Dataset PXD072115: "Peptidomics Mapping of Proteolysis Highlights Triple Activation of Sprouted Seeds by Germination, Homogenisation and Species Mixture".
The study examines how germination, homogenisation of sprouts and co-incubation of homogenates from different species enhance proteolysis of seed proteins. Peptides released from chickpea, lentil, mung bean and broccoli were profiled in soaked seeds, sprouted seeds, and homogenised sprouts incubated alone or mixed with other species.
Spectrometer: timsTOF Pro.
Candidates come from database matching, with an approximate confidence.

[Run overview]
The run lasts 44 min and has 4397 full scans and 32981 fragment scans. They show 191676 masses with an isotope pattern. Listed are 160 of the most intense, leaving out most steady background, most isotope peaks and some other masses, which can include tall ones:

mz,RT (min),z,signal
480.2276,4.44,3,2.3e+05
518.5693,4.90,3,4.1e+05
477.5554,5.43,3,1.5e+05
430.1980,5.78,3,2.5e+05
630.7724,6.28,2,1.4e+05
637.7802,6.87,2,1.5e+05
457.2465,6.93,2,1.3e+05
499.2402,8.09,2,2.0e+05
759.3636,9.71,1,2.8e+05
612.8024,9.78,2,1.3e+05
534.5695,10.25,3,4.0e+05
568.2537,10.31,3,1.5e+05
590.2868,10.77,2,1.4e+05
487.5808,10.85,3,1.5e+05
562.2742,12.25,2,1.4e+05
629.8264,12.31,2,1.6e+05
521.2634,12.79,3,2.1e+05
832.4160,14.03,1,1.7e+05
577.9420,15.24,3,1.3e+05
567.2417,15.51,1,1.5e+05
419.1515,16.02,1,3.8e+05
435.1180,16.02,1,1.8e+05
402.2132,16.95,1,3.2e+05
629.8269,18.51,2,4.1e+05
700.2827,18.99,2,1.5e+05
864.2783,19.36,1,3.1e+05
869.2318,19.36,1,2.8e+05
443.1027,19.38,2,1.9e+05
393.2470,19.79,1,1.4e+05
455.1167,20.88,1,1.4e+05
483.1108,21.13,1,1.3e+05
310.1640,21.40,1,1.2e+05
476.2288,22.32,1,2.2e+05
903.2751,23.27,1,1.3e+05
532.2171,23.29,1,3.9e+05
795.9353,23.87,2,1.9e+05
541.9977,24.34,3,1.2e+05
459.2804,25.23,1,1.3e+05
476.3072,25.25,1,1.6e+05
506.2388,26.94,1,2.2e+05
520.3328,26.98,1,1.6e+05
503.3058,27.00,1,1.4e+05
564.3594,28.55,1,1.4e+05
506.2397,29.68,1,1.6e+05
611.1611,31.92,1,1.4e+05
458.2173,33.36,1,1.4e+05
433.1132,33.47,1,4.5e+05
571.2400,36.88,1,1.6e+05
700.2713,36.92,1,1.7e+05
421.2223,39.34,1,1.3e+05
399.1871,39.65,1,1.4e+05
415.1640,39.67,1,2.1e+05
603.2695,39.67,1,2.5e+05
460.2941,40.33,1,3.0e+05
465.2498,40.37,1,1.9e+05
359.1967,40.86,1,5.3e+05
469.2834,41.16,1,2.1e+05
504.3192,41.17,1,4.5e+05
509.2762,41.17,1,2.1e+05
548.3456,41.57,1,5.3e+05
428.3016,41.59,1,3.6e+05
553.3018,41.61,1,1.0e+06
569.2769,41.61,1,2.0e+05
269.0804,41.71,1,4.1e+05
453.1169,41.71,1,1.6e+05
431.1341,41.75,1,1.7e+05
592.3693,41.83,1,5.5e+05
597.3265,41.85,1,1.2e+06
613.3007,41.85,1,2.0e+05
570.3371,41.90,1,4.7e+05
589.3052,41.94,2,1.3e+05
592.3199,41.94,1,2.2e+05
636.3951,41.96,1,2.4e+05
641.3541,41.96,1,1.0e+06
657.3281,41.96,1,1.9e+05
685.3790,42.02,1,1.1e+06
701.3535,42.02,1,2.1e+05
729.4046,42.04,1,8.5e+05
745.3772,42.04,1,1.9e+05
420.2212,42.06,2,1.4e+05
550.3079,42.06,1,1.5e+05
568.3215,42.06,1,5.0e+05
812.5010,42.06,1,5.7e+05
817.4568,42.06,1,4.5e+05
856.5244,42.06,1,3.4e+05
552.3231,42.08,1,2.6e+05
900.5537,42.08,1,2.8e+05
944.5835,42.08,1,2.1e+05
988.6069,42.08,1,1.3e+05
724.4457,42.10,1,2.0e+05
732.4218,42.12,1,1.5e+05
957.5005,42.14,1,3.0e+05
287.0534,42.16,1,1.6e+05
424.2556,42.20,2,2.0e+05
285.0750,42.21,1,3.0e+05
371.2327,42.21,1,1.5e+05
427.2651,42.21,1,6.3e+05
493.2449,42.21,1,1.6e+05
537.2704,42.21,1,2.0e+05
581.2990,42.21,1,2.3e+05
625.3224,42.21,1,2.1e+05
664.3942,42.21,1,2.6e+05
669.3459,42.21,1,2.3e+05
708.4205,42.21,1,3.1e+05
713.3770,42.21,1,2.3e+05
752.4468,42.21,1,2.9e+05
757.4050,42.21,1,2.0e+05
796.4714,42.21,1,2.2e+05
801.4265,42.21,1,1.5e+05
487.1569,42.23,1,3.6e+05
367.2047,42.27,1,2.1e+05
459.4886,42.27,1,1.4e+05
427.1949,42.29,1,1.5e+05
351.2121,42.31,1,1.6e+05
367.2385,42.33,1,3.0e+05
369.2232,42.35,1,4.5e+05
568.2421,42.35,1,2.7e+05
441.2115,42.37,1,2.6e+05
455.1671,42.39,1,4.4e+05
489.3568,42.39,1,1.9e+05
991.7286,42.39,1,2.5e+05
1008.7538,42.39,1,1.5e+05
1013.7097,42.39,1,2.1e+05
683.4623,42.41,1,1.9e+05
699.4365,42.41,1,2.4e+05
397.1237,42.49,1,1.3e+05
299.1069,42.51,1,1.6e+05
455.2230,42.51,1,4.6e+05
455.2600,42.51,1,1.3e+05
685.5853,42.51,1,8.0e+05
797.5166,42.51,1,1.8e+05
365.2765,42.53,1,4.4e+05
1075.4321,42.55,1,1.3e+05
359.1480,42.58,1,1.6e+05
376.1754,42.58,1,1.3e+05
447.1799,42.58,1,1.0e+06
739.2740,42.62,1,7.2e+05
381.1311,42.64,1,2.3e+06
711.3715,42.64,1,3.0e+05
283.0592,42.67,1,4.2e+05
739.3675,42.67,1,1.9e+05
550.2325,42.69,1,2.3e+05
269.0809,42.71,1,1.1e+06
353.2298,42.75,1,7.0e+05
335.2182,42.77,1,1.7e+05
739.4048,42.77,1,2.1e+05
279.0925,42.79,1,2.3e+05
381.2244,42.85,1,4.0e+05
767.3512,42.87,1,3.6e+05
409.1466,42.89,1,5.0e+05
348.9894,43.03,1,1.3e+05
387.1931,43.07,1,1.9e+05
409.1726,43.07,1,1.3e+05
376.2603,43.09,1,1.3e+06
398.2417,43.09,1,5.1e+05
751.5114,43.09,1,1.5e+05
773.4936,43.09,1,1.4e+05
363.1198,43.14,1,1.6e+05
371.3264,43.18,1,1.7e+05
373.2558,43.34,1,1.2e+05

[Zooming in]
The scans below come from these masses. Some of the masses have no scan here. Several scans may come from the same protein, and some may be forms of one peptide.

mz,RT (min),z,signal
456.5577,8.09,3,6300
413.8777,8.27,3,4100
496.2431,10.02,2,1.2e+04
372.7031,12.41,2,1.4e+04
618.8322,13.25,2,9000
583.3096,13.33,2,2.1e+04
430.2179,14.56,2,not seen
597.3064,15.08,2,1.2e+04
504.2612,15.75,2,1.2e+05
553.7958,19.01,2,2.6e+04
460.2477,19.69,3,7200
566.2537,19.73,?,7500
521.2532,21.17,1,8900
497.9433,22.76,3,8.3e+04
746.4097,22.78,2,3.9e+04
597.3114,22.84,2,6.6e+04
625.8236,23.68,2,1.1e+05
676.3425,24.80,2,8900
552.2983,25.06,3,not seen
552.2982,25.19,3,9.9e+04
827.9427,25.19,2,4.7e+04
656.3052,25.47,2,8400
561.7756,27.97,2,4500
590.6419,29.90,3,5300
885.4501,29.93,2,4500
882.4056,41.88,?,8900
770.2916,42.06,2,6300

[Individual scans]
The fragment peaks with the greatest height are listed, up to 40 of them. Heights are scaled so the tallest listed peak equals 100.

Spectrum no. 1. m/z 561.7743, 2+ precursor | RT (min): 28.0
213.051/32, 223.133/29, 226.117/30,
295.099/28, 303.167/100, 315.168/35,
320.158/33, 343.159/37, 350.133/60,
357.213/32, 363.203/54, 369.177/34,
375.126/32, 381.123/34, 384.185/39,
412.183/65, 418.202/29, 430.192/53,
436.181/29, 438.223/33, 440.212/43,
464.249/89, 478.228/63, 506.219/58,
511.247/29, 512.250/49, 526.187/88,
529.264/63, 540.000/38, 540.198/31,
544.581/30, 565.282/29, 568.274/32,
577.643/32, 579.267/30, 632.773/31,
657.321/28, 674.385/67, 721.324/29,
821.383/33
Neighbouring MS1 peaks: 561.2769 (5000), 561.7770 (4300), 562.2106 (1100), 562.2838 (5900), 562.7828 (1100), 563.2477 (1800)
Peak identities:
y3 303.17
b4 315.17
b5 430.19
b6 529.26
b8 657.32
y5-NH3 506.22
b3-H2O 226.12
b5-H2O 412.18
b6-H2O 511.25
int DVAG 343.16
Leading candidate: GSVADVAGYVGQ
How sure: very likely

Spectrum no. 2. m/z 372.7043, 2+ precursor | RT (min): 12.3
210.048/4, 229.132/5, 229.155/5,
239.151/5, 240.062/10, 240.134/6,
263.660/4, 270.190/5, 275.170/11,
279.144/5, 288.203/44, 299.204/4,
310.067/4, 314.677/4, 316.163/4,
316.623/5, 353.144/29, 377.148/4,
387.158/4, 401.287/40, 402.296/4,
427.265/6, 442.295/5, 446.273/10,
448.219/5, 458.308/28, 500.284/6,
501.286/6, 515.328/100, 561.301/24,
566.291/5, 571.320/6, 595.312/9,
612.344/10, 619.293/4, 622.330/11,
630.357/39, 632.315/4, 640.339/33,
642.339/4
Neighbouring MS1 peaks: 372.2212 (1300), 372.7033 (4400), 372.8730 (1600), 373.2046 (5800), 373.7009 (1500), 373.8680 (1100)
Peak identities:
y2 288.20
y3 401.29
y4 458.31
y5 515.33
y6 630.36
y6-H2O 612.34
Leading candidate: NDGGIIR
How sure: near certain

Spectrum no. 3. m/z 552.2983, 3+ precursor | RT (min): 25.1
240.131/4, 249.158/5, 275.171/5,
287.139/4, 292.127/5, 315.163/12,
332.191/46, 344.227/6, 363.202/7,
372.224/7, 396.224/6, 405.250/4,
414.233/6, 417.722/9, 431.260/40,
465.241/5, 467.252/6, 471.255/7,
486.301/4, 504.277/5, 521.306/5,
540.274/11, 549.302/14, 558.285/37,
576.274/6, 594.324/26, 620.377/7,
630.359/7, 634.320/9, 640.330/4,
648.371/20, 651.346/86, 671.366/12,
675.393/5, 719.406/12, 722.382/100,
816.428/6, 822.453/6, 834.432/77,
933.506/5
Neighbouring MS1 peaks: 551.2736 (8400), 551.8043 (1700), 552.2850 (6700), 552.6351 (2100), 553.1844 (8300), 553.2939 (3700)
Peak identities:
y2 275.17
y3 332.19
y4 431.26
y5 594.32
y6 651.35
y7 722.38
b3 405.25
b5 549.30
b6 648.37
b7 719.41
b8 834.43
b8 2+ 417.72
b9 933.51
b9 2+ 467.25
y3-NH3 315.16
y4-NH3 414.23
y6-NH3 634.32
b6-H2O 630.36
b8-H2O 816.43
a2 249.16
a5 521.31
a6 620.38
int AGY 292.13
int KGSV 372.22
Leading candidate: YLKGSVADVAGYVGQK
How sure: near certain

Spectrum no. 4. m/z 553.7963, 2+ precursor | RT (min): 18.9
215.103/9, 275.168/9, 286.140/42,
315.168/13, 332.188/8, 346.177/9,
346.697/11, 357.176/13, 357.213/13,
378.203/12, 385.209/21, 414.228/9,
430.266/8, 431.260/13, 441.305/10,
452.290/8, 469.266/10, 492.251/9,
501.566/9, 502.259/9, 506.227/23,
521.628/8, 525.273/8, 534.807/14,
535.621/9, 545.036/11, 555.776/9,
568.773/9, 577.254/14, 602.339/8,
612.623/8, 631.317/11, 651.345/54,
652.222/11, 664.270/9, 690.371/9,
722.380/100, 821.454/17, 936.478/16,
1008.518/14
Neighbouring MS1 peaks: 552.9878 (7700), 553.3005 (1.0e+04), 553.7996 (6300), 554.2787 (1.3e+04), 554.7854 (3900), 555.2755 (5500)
Compared with scan 3, the neutral mass is about 548.30 Da lighter. Shared peaks include scan 3's y2, y3, y4, y6 and y7. Shifted by that mass: that scan's b8 to 286.14 (b3 here), b9 to 385.21 (b4 here).
Peak identities:
y2 275.17
y3 332.19
y4 431.26
y6 651.35
y7 722.38
y8 821.45
y9 936.48
b3 286.14
b4 385.21
y3-NH3 315.17
y4-NH3 414.23
a4 357.21
int DV 215.10
int ADVA 357.18
Leading candidate: VADVAGYVGQK
How sure: near certain

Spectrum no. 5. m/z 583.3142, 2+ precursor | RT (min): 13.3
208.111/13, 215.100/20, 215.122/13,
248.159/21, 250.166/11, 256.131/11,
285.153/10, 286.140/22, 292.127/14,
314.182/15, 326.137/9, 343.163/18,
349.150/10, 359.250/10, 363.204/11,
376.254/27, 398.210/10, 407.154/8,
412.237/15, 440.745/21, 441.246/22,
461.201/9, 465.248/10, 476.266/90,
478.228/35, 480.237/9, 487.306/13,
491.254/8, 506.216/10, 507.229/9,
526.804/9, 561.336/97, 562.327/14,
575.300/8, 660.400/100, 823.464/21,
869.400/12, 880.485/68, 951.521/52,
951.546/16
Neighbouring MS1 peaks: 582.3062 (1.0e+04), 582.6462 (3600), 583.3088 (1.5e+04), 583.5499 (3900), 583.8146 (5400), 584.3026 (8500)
Peak identities:
y2 248.16
y3 376.25
y5 561.34
y6 660.40
y7 823.46
y7 2+ 412.24
y8 880.49
y8 2+ 440.75
y9 951.52
y9 2+ 476.27
b2 215.10
b3 286.14
b4 343.16
b5 506.22
a5 478.23
int VGQ 285.15
int AGY 292.13
int GQK 314.18
y8 2+ isotope 441.25
Leading candidate: DVAGYVGQKTK
How sure: near certain

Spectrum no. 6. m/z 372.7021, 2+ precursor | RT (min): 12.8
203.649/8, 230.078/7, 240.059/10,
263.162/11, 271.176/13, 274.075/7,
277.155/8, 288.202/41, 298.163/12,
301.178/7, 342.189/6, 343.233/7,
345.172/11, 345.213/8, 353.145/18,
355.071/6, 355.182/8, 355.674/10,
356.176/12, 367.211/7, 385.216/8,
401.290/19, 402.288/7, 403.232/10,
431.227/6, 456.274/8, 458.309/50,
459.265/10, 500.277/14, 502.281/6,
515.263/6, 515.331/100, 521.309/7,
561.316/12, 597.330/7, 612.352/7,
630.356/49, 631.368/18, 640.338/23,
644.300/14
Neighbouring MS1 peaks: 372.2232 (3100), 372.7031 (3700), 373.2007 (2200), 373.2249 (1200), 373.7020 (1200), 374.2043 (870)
Same precursor as scan 2 and at about the same time. Shared peaks include scan 2's y2, y3, y4, y5 and y6.
Peak identities:
y2 288.20
y3 401.29
y4 458.31
y5 515.33
y6 630.36
b2 230.08
y2-NH3 271.18
y6-H2O 612.35
Leading candidate: NDGGIIR
How sure: near certain

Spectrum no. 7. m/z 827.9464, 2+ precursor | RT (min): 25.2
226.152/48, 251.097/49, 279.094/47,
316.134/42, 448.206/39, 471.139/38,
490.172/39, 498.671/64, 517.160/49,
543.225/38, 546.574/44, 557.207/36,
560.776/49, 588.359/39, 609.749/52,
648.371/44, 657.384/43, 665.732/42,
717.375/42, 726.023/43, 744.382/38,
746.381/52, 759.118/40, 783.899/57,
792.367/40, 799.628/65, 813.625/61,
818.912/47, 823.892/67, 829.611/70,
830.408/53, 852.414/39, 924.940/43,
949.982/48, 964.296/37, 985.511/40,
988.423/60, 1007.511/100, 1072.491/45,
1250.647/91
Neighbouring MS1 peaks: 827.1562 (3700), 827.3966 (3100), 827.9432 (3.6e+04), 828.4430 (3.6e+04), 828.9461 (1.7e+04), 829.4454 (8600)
Peak identities: nothing assigned
Leading candidate: unknown

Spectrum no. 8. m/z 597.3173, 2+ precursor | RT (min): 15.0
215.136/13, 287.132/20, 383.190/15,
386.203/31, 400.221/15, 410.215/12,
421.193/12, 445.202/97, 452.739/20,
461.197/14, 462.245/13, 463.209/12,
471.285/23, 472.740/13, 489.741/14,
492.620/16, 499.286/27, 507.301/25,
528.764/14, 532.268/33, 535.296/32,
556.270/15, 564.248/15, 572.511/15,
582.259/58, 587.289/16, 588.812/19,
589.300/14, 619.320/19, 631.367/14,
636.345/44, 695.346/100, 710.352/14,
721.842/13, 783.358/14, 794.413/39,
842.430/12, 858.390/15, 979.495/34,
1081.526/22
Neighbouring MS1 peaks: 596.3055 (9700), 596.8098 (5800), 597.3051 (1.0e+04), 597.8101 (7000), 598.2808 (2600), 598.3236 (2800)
Peak identities:
y2 215.14
y5 499.29
b4 582.26
b5 695.35
b8 979.50
b4-H2O 564.25
p-NH3 2+ 588.81
Leading candidate: YFRDLQGVVP
How sure: long shot

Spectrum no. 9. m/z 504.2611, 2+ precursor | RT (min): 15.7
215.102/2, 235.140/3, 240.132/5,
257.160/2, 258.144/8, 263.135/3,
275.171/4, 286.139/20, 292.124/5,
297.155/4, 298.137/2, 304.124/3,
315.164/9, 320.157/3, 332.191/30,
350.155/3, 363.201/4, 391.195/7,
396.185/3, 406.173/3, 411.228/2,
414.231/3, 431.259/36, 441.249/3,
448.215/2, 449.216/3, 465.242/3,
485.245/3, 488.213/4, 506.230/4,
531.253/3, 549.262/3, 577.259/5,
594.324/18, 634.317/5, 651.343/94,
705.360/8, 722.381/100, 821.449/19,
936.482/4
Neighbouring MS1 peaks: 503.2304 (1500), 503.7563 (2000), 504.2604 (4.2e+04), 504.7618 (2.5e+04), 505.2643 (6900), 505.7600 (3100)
Compared with scan 4, this peptide measures about 99.07 Da lighter. The peaks in common include that scan's y2, y3, y4, y6, y7, y8 and y9. Moved by the same mass: scan 4's b4 to 286.14 (b3 here).
Peak identities:
y2 275.17
y3 332.19
y4 431.26
y5 594.32
y6 651.34
y7 722.38
y8 821.45
y8 2+ 411.23
y9 936.48
b3 286.14
b6 577.26
y2-H2O 257.16
y3-NH3 315.16
y4-NH3 414.23
y6-NH3 634.32
y7-NH3 705.36
b5-H2O 396.19
a3 258.14
a6 549.26
int DV 215.10
int GYV 320.16
int VAGY 391.20
int YVGQ 448.22
Leading candidate: ADVAGYVGQK
How sure: near certain

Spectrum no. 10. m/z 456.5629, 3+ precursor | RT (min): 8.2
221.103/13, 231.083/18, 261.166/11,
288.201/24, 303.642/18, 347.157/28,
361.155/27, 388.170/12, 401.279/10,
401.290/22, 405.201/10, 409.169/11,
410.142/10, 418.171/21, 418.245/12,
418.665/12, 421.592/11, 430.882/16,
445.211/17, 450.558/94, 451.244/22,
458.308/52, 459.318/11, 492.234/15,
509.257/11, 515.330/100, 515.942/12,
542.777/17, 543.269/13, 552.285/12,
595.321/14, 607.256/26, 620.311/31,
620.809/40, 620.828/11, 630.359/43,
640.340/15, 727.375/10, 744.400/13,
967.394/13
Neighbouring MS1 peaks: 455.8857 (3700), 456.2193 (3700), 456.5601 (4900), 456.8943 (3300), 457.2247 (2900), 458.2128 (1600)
Compared with scan 2, this peptide measures about 623.27 Da heavier. Shared peaks include that scan's y2, y3, y4, y5 and y6.
Peak identities:
y2 288.20
y3 401.29
y4 458.31
y5 515.33
y6 630.36
y7 744.40
y11 2+ 620.31
b4 509.26
b9 967.39
y7-NH3 727.38
y10-H2O 2+ 542.78
y10-NH3 2+ 543.27
b3-NH3 405.20
b4-NH3 492.23
b5-NH3 607.26
b5-H2O 2+ 303.64
b6-NH3 2+ 361.16
b7-H2O 2+ 418.17
b7-NH3 2+ 418.67
p-H2O 3+ 450.56
y11 2+ isotope 620.81
Leading candidate: QHRSDNDGGIIR
How sure: near certain

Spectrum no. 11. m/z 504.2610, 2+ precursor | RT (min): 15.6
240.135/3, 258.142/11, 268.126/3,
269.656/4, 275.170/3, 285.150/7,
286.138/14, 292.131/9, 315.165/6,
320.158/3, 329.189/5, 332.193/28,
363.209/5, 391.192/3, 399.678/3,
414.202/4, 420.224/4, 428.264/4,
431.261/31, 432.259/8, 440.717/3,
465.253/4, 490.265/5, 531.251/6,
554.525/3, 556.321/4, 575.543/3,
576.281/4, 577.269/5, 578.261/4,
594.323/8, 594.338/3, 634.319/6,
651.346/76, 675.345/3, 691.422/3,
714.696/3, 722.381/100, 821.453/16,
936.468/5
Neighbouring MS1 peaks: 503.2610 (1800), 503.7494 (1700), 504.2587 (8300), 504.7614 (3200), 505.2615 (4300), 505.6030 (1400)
The same precursor as scan 9 and at about the same time. Recurring here: that scan's y2, y3, y4, y5, y6, y7, y8 and y9.
Peak identities:
y2 275.17
y3 332.19
y4 431.26
y5 594.32
y6 651.35
y7 722.38
y8 821.45
y9 936.47
b3 286.14
b5 414.20
b6 577.27
y3-NH3 315.17
y6-NH3 634.32
b3-H2O 268.13
a3 258.14
int AGY 292.13
int GYV 320.16
Leading candidate: ADVAGYVGQK
How sure: near certain

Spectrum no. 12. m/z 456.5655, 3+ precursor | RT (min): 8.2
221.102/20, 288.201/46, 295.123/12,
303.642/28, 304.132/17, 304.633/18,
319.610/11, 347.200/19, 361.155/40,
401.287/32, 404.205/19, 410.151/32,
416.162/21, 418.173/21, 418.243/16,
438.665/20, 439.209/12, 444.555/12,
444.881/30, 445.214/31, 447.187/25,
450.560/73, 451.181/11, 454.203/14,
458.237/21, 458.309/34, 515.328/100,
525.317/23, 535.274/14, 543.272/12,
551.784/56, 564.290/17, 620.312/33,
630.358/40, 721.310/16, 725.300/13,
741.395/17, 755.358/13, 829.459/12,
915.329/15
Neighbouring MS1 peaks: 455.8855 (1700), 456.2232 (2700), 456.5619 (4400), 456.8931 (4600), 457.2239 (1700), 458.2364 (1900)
Same precursor as scan 10 and at about the same time. Shared peaks include scan 10's y2, y3, y4, y5, y6 and y11 2+.
Peak identities:
y2 288.20
y3 401.29
y4 458.31
y5 515.33
y6 630.36
y10 2+ 551.78
y11 2+ 620.31
y10-NH3 2+ 543.27
b5-H2O 2+ 303.64
b5-NH3 2+ 304.13
b6-NH3 2+ 361.16
b7-H2O 2+ 418.17
p-H2O 3+ 450.56
Leading candidate: QHRSDNDGGIIR
How sure: near certain

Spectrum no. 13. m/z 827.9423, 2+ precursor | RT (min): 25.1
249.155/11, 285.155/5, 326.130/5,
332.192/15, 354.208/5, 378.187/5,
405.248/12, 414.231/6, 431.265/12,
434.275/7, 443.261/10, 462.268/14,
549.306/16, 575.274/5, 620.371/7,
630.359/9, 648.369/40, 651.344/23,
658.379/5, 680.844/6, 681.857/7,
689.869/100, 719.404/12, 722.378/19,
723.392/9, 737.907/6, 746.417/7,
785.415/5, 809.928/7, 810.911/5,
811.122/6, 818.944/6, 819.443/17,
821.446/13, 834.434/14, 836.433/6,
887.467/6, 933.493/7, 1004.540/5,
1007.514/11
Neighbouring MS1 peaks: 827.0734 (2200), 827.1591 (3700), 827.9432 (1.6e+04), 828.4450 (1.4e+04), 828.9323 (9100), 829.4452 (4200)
The same neutral mass as scan 3, at another charge and at about the same time. Recurring here: that scan's b6, b7, b8, b9, y3, y4, y6 and y7.
Peak identities:
y3 332.19
y4 431.27
y6 651.34
y7 722.38
y8 821.45
y10 1007.51
y14 2+ 689.87
y15 2+ 746.42
b3 405.25
b4 462.27
b5 549.31
b6 648.37
b7 719.40
b8 834.43
b9 933.49
b10 1004.54
y4-NH3 414.23
y15-NH3 2+ 737.91
b6-H2O 630.36
b14-H2O 2+ 681.86
a2 249.16
a4 434.28
a6 620.37
p-H2O 2+ 818.94
int VGQ 285.16
Leading candidate: YLKGSVADVAGYVGQK
How sure: near certain

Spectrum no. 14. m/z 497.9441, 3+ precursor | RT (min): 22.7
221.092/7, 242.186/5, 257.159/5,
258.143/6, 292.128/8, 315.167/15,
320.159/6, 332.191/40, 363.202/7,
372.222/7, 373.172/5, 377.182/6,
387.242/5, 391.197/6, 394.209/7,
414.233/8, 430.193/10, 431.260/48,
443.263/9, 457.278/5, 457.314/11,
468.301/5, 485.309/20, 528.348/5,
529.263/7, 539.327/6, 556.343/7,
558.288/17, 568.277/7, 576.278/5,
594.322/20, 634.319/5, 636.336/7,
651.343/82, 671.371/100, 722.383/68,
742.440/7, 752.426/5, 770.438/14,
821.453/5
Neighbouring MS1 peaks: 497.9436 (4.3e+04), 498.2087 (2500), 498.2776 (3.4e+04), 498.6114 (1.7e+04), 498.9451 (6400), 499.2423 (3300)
Against scan 13, the neutral mass is about 163.06 Da lighter. The peaks in common include scan 13's y3, y4, y6, y7 and y8. Shifted by that mass: that scan's b3 to 242.19 (b2 here), b6 to 485.31 (b5 here), b7 to 556.34 (b6 here), b8 to 671.37 (b7 here), b9 to 770.44 (b8 here).
Peak identities:
y3 332.19
y4 431.26
y5 594.32
y6 651.34
y7 722.38
y8 821.45
b2 242.19
b5 485.31
b6 556.34
b7 671.37
b8 770.44
y2-H2O 257.16
y2-NH3 258.14
y3-NH3 315.17
y4-NH3 414.23
y6-NH3 634.32
b8-H2O 752.43
a5 457.31
a6 528.35
a8 742.44
int GY 221.09
int AGY 292.13
int GYV 320.16
int KGSV 372.22
int SVAD 373.17
int GYVG 377.18
int VAGY 391.20
Leading candidate: LKGSVADVAGYVGQK
How sure: near certain

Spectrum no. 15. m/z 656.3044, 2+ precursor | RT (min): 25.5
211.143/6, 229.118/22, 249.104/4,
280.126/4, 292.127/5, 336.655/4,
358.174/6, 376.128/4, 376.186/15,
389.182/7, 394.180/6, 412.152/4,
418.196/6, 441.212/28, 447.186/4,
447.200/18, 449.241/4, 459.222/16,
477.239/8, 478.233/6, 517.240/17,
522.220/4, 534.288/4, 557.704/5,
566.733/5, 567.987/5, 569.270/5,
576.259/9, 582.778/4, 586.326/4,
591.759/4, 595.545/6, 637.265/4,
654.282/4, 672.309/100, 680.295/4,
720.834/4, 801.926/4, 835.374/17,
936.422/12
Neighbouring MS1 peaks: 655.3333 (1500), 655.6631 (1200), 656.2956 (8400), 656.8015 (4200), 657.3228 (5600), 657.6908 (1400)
Peak identities:
y3 447.20
y5 672.31
y5 2+ 336.66
y6 835.37
y6 2+ 418.20
y7 936.42
b2 229.12
b3 376.19
b4 477.24
y9-H2O 2+ 582.78
b3-H2O 358.17
b4-H2O 459.22
a4 449.24
int QY 292.13
int YPQ 389.18
int PQYQ 517.24
Leading candidate: EVFTYPQYQH
How sure: near certain

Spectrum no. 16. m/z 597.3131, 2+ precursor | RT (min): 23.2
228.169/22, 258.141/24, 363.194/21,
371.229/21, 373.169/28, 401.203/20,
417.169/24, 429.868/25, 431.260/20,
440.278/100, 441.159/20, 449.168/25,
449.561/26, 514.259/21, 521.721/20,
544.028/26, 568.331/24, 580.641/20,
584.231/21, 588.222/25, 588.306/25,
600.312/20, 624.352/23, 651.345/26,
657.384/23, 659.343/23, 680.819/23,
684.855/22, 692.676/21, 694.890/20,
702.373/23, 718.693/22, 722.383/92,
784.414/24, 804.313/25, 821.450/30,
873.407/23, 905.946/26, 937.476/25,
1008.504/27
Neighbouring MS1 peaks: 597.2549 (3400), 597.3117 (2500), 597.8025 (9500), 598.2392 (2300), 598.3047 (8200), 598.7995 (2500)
Relative to scan 4, this peptide measures about 87.03 Da heavier. Recurring here: that scan's y4, y6, y7 and y8. Moved by the same mass: scan 4's b3 to 373.17 (b4 here).
Peak identities:
y4 431.26
y6 651.35
y7 722.38
y8 821.45
b3 258.14
b4 373.17
p-H2O 2+ 588.31
Leading candidate: SVADVAGYVGQK
How sure: very likely

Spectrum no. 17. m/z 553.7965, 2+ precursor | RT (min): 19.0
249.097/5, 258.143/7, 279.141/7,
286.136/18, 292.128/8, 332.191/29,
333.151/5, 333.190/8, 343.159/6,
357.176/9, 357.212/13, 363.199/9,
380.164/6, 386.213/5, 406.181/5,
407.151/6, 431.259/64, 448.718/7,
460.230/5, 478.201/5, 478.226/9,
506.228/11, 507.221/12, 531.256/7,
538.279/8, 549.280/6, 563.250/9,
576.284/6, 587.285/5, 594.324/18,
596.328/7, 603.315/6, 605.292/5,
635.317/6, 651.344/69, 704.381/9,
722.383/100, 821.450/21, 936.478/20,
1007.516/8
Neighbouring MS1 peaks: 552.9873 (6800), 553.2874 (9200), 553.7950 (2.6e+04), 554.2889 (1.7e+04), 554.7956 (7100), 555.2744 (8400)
Same precursor as scan 4 and at about the same time. Recurring here: that scan's b3, y3, y4, y6, y7, y8 and y9.
Peak identities:
y3 332.19
y4 431.26
y5 594.32
y6 651.34
y7 722.38
y8 821.45
y9 936.48
y10 1007.52
b3 286.14
y9-NH3 2+ 460.23
a3 258.14
int AGY 292.13
int DVAG 343.16
int ADVA 357.18
Leading candidate: VADVAGYVGQK
How sure: near certain

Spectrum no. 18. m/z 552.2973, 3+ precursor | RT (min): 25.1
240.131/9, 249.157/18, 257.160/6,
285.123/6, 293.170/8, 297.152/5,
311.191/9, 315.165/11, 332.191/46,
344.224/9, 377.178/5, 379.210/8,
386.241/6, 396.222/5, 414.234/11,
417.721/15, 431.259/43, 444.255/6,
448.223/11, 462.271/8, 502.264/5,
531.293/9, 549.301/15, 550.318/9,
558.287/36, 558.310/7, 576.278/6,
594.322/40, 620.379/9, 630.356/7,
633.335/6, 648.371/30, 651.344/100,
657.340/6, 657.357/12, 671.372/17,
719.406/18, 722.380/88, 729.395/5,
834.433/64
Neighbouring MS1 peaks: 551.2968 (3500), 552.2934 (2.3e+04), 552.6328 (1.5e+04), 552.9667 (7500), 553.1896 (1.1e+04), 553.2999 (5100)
The same neutral mass as scan 13, in a different charge state and at about the same time. The peaks in common include that scan's b5, b6, b7, b8, y3, y4, y6 and y7.
Peak identities:
y3 332.19
y4 431.26
y5 594.32
y6 651.34
y7 722.38
b4 462.27
b5 549.30
b6 648.37
b7 719.41
b8 834.43
b8 2+ 417.72
y2-H2O 257.16
y3-NH3 315.17
y4-NH3 414.23
b4-H2O 444.26
b6-H2O 630.36
a2 249.16
a6 620.38
int GYVG 377.18
int LKGS 386.24
Leading candidate: YLKGSVADVAGYVGQK
How sure: near certain

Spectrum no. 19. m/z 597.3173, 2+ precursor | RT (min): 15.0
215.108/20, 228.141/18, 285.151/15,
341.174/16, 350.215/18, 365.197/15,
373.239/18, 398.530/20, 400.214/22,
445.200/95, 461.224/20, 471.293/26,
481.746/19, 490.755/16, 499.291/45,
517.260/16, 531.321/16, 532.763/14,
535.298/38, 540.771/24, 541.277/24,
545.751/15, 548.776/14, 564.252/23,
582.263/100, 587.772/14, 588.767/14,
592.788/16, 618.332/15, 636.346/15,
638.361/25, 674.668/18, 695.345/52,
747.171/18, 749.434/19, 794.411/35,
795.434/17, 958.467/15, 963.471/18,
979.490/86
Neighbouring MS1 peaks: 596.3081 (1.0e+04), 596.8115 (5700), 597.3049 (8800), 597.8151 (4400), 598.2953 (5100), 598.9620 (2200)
Peak identities:
y5 499.29
b4 582.26
b5 695.35
b8 979.49
b4-H2O 564.25
b8-NH3 2+ 481.75
Leading candidate: YFRDLQGVVP
How sure: long shot

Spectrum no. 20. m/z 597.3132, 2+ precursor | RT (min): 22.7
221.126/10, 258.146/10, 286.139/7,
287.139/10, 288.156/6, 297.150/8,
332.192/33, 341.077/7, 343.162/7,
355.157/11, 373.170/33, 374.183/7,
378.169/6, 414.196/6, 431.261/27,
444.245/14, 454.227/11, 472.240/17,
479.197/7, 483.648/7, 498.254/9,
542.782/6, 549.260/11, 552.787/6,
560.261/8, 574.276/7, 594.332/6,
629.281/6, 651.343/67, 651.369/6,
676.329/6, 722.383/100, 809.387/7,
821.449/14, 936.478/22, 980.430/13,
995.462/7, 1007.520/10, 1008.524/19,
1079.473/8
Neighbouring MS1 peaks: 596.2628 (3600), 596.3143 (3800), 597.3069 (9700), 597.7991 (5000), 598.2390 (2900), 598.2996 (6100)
Same precursor as scan 16 and at about the same time. Recurring here: that scan's b3, b4, y4, y6, y7 and y8.
Peak identities:
y3 332.19
y4 431.26
y5 594.33
y6 651.34
y7 722.38
y8 821.45
y9 936.48
y10 1007.52
b3 258.15
b4 373.17
b5 472.24
b4-H2O 355.16
b5-H2O 454.23
a5 444.25
int VAD 286.14
int DVAG 343.16
Leading candidate: SVADVAGYVGQK
How sure: near certain

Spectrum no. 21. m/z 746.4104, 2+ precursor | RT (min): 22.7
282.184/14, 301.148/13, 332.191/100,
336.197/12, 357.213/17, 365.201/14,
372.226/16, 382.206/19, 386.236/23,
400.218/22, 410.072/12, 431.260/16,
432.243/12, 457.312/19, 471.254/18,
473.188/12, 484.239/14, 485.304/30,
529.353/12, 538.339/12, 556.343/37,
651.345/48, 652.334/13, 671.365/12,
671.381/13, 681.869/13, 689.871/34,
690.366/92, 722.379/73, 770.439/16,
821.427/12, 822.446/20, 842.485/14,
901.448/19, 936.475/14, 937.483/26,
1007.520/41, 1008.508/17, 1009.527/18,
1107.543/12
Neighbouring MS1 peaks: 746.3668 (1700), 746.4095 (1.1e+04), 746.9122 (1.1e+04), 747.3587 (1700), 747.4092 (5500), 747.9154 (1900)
Same neutral mass as scan 14, in a different charge state and at about the same time. Shared peaks include scan 14's b5, b6, b7, b8, y3, y4, y6 and y7.
Peak identities:
y3 332.19
y4 431.26
y6 651.35
y7 722.38
y9 936.48
y10 1007.52
y14 2+ 689.87
b4 386.24
b5 485.30
b6 556.34
b7 671.37
b8 770.44
b3-NH3 282.18
b6-H2O 538.34
a5 457.31
Leading candidate: LKGSVADVAGYVGQK
How sure: near certain

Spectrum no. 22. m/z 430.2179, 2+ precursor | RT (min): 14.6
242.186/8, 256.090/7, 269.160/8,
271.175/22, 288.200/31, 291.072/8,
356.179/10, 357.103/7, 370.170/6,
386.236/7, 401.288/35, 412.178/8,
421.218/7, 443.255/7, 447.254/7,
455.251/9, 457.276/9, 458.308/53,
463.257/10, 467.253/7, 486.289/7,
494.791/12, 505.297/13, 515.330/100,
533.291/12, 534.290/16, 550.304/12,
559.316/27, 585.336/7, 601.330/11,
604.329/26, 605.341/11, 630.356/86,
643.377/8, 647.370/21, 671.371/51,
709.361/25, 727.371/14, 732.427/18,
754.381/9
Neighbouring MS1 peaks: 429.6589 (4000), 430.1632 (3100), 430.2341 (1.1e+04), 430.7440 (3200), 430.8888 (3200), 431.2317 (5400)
Relative to scan 2, the neutral mass is about 115.03 Da heavier. The peaks in common include scan 2's y2, y3, y4, y5 and y6.
Peak identities:
y2 288.20
y3 401.29
y4 458.31
y5 515.33
y6 630.36
y2-NH3 271.18
y7-NH3 727.37
Leading candidate: DNDGGIIR
How sure: near certain

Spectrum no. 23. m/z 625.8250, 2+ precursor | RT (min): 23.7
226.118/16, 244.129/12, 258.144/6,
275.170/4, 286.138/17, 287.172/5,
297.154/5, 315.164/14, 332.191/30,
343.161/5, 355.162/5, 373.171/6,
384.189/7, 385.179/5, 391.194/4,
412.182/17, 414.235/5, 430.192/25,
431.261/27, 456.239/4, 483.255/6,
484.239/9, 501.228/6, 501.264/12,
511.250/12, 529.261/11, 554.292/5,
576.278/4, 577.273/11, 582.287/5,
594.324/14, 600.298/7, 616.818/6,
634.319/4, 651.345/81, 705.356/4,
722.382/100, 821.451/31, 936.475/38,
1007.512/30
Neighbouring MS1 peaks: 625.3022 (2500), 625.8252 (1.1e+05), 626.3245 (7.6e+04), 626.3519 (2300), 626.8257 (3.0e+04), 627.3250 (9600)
Compared with scan 20, the neutral mass is about 57.02 Da heavier. Shared peaks include scan 20's y3, y4, y5, y6, y7, y8, y9 and y10. Shifted by that mass: scan 20's b3 to 315.16 (b4 here), b4 to 430.19 (b5 here), b5 to 529.26 (b6 here).
Peak identities:
y2 275.17
y3 332.19
y4 431.26
y5 594.32
y6 651.35
y7 722.38
y8 821.45
y9 936.48
y10 1007.51
b3 244.13
b4 315.16
b5 430.19
b6 529.26
b7 600.30
y2-NH3 258.14
y4-NH3 414.24
y6-NH3 634.32
y7-NH3 705.36
b3-H2O 226.12
b4-H2O 297.15
b5-H2O 412.18
b6-H2O 511.25
b7-H2O 582.29
a4 287.17
a6 501.26
p-H2O 2+ 616.82
int VAD 286.14
int DVAG 343.16
int SVAD 373.17
int VAGY 391.19
Leading candidate: GSVADVAGYVGQK
How sure: near certain

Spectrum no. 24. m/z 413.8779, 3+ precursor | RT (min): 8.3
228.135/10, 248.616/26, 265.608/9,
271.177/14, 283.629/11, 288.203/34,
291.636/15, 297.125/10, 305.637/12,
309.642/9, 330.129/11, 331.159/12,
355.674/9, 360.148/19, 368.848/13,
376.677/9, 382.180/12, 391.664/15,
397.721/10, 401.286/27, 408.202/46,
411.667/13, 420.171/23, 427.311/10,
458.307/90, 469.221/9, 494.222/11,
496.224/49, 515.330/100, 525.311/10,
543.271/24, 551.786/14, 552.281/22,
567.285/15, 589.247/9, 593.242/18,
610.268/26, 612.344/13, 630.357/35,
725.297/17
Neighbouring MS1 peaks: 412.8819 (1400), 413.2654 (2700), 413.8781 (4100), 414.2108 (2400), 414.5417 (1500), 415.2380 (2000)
Compared with scan 10, this peptide measures about 128.06 Da lighter. The peaks in common include that scan's y2, y3, y4, y5 and y6.
Peak identities:
y2 288.20
y3 401.29
y4 458.31
y5 515.33
y6 630.36
y10 2+ 551.79
b4 496.22
b4 2+ 248.62
b5 610.27
b5 2+ 305.64
b6 725.30
b7 2+ 391.66
b8 2+ 420.17
y2-NH3 271.18
y6-H2O 612.34
y10-NH3 2+ 543.27
b5-NH3 593.24
b5-NH3 2+ 297.13
p-NH3 3+ 408.20
int GGI 228.14
Leading candidate: HRSDNDGGIIR
How sure: near certain

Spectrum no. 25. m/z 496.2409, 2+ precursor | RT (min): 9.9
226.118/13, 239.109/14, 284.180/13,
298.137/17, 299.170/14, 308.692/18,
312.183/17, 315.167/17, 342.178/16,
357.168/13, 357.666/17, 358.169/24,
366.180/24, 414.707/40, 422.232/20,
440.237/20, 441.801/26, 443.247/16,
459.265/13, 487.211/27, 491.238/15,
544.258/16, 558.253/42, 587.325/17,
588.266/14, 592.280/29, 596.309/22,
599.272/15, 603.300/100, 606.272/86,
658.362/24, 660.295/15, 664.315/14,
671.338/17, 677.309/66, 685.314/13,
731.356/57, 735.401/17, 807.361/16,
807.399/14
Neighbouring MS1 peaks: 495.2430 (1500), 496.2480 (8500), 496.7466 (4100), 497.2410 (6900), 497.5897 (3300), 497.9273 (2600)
Peak identities:
y2 312.18
y3 440.24
y4 603.30
y5 731.36
y5 2+ 366.18
y6 2+ 414.71
y5-NH3 2+ 357.67
Leading candidate: YPQYQHR
How sure: near certain

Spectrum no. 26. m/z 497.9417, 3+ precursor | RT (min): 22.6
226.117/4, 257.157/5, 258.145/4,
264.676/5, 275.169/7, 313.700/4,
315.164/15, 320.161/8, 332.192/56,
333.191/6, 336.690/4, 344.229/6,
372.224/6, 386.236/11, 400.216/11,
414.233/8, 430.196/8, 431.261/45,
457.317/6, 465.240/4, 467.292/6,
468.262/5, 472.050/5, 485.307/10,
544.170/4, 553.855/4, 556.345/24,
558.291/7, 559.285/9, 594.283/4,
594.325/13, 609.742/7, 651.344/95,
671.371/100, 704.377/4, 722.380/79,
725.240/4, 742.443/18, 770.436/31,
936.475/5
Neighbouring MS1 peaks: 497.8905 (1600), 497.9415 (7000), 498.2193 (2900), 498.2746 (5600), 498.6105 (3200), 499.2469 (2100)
Same neutral mass as scan 21, in a different charge state and at about the same time. The peaks in common include scan 21's b6, b7, b8, y3, y4, y6, y7 and y9.
Peak identities:
y2 275.17
y3 332.19
y4 431.26
y5 594.33
y6 651.34
y7 722.38
y9 936.48
b4 386.24
b5 485.31
b6 556.35
b7 671.37
b8 770.44
y2-NH3 258.15
y3-NH3 315.16
y4-NH3 414.23
b5-H2O 467.29
a8 742.44
int GYV 320.16
int KGSV 372.22
Leading candidate: LKGSVADVAGYVGQK
How sure: near certain

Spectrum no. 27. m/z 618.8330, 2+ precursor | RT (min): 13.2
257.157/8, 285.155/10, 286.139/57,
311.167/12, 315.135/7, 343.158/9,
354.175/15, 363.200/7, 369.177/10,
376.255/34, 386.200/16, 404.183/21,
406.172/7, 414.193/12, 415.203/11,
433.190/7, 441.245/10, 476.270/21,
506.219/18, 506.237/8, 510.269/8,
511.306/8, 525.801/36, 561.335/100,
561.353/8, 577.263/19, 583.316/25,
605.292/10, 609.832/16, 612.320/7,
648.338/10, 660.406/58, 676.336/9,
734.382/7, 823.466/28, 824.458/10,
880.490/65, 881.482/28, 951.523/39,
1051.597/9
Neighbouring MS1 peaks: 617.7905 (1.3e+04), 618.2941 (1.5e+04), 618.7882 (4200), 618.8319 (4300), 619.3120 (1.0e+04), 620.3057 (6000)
Compared with scan 5, this peptide measures about 71.04 Da heavier. Recurring here: that scan's y3, y5, y6, y7, y8, y9 and y9 2+. Moved by the same mass: that scan's b2 to 286.14 (b3 here), b4 to 414.19 (b5 here), b5 to 577.26 (b6 here).
Peak identities:
y3 376.26
y5 561.34
y6 660.41
y7 823.47
y8 880.49
y9 951.52
y9 2+ 476.27
y10 2+ 525.80
y11 2+ 583.32
b3 286.14
b5 414.19
b6 577.26
b7 676.34
a7 648.34
p-H2O 2+ 609.83
int VGQ 285.16
Leading candidate: ADVAGYVGQKTK
How sure: near certain

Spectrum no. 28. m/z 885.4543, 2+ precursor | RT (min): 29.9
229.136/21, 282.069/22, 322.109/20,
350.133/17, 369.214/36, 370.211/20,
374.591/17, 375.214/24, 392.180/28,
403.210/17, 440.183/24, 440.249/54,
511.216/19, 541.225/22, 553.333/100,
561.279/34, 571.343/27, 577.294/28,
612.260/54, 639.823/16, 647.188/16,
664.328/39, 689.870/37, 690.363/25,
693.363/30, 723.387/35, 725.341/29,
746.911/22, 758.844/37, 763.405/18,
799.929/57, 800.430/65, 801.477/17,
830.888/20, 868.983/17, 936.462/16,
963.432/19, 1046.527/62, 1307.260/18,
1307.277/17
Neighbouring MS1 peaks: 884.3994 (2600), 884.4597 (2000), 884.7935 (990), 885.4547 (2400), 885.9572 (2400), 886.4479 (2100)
Peak identities:
y9 936.46
y14 2+ 689.87
b3 392.18
b5 577.29
b6 664.33
b7 763.41
Leading candidate: DYLKGSVADVAGYVGQK
How sure: long shot

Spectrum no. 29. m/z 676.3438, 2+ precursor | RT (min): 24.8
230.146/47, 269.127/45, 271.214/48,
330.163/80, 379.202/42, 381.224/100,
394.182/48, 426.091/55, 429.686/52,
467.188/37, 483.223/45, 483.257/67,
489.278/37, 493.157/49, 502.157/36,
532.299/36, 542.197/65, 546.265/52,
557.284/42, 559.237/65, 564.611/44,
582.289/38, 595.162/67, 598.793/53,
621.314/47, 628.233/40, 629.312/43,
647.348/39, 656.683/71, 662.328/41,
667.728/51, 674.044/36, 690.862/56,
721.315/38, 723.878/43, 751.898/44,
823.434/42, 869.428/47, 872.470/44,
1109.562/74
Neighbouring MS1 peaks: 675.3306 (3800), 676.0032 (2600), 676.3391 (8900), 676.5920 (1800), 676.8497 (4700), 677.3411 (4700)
Peak identities:
y5 532.30
y8 823.43
y2-H2O 230.15
y11-NH3 2+ 546.27
b7-H2O 582.29
Leading candidate: GSVADVAGYVGQKT
How sure: toss-up

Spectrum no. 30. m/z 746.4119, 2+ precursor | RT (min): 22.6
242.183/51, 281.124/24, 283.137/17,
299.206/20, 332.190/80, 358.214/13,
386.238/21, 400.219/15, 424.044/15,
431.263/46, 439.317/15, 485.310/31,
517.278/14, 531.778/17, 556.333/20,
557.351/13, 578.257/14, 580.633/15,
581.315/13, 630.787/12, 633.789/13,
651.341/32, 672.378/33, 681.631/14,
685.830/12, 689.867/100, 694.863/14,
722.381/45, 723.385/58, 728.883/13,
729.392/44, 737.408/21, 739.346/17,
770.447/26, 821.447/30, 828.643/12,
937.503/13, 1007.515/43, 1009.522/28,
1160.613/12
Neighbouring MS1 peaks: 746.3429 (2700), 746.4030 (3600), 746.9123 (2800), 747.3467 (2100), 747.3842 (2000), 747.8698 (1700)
The same neutral mass as scan 14, at another charge and at about the same time. Shared peaks include that scan's b2, b5, b8, y3, y4, y6, y7 and y8.
Peak identities:
y3 332.19
y4 431.26
y6 651.34
y7 722.38
y8 821.45
y10 1007.52
y14 2+ 689.87
b2 242.18
b3 299.21
b4 386.24
b5 485.31
b8 770.45
b12 1160.61
p-H2O 2+ 737.41
Leading candidate: LKGSVADVAGYVGQK
How sure: near certain

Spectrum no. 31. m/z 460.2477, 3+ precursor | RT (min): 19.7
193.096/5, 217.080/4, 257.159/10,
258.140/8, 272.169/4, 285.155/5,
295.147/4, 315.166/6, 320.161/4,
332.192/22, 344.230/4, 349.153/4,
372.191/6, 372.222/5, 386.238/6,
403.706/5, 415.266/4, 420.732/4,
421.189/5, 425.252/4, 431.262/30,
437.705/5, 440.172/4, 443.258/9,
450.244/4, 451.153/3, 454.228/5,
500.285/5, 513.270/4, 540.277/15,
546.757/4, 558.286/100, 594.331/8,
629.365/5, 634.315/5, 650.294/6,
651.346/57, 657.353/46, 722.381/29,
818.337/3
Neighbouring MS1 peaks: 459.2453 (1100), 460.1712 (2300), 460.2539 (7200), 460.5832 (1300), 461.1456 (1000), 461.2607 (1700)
Compared with scan 26, this peptide measures about 113.08 Da lighter. The peaks in common include scan 26's y3, y4, y5, y6 and y7. Shifted by that mass: scan 26's b5 to 372.22 (b4 here), b6 to 443.26 (b5 here), b7 to 558.29 (b6 here), b8 to 657.35 (b7 here).
Peak identities:
y3 332.19
y4 431.26
y5 594.33
y6 651.35
y7 722.38
b4 372.22
b5 443.26
b6 558.29
b7 657.35
y2-H2O 257.16
y2-NH3 258.14
y3-NH3 315.17
y6-NH3 634.32
b5-H2O 425.25
b6-H2O 540.28
a4 344.23
a5 415.27
int VGQ 285.16
int GYV 320.16
Leading candidate: KGSVADVAGYVGQK
How sure: near certain

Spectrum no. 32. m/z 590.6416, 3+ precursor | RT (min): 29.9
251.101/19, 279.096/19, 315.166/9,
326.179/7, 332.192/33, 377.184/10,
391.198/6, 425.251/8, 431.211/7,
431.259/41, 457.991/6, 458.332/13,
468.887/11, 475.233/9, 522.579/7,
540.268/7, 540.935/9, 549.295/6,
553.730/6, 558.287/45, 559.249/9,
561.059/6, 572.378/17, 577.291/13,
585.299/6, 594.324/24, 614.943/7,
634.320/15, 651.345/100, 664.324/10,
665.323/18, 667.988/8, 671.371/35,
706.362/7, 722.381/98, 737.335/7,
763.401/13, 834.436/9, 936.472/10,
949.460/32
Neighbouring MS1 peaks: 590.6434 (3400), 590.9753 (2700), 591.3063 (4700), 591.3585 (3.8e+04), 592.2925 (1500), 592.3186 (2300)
Relative to scan 3, this peptide measures about 115.03 Da heavier. Shared peaks include scan 3's y3, y4, y5, y6 and y7. Moved by the same mass, divided by the ion's charge: scan 3's b5 to 664.32 (b6 here), b6 to 763.40 (b7 here), b7 to 834.44 (b8 here), b8 to 949.46 (b9 here), b8 2+ to 475.23 (b9 2+ here).
Peak identities:
y3 332.19
y4 431.26
y5 594.32
y6 651.35
y6 2+ 326.18
y7 722.38
y9 936.47
b2 279.10
b5 577.29
b6 664.32
b7 763.40
b8 834.44
b9 949.46
b9 2+ 475.23
y3-NH3 315.17
y6-NH3 634.32
a2 251.10
int GYVG 377.18
int VAGY 391.20
Leading candidate: DYLKGSVADVAGYVGQK
How sure: near certain

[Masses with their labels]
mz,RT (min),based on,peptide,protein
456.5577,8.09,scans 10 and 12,QHRSDNDGGIIR,P24 oleosin (A0A1S2XJM3)
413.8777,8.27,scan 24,HRSDNDGGIIR,P24 oleosin (A0A1S2XJM3)
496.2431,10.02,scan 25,YPQYQHR,P24 oleosin (A0A1S2XJM3)
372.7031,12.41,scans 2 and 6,NDGGIIR,P24 oleosin (A0A1S2XJM3)
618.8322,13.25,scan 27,ADVAGYVGQKTK,P24 oleosin (A0A1S2XJM3)
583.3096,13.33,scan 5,DVAGYVGQKTK,P24 oleosin (A0A1S2XJM3)
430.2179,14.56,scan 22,DNDGGIIR,P24 oleosin (A0A1S2XJM3)
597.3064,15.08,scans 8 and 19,YFRDLQGVVP (only a guess),"P24 oleosin (A0A1S2XJM3), if the peptide is right"
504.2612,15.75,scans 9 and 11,ADVAGYVGQK,P24 oleosin (A0A1S2XJM3)
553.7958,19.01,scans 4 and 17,VADVAGYVGQK,P24 oleosin (A0A1S2XJM3)
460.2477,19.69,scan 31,KGSVADVAGYVGQK,P24 oleosin (A0A1S2XJM3)
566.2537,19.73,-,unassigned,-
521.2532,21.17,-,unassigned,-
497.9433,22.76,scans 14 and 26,LKGSVADVAGYVGQK,P24 oleosin (A0A1S2XJM3)
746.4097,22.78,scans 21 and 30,LKGSVADVAGYVGQK,P24 oleosin (A0A1S2XJM3)
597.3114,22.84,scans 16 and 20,SVADVAGYVGQK,P24 oleosin (A0A1S2XJM3)
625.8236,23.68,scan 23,GSVADVAGYVGQK,P24 oleosin (A0A1S2XJM3)
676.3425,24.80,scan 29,GSVADVAGYVGQKT (only a guess),"P24 oleosin (A0A1S2XJM3), if the peptide is right"
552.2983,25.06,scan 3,YLKGSVADVAGYVGQK,P24 oleosin (A0A1S2XJM3)
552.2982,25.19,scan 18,YLKGSVADVAGYVGQK,P24 oleosin (A0A1S2XJM3)
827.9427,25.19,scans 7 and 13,YLKGSVADVAGYVGQK,P24 oleosin (A0A1S2XJM3)
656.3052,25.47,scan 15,EVFTYPQYQH,P24 oleosin (A0A1S2XJM3)
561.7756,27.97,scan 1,GSVADVAGYVGQ,P24 oleosin (A0A1S2XJM3)
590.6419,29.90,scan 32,DYLKGSVADVAGYVGQK,P24 oleosin (A0A1S2XJM3)
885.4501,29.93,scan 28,DYLKGSVADVAGYVGQK (only a guess),"P24 oleosin (A0A1S2XJM3), if the peptide is right"
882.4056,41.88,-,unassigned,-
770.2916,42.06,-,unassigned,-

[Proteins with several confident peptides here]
- Scans 1, 2, 3, 4, 5, 6, 9, 10, 11, 12, 13, 14, 15, 16, 17, 18, 20, 21, 22, 23, 24, 25, 26, 27, 30, 31 and 32: 17 peptides of P24 oleosin (LOC101509783, A0A1S2XJM3). These scans cover residues 30-49 and 151-169 of its 193 residues. Scans 8, 19, 28 and 29 may belong here too.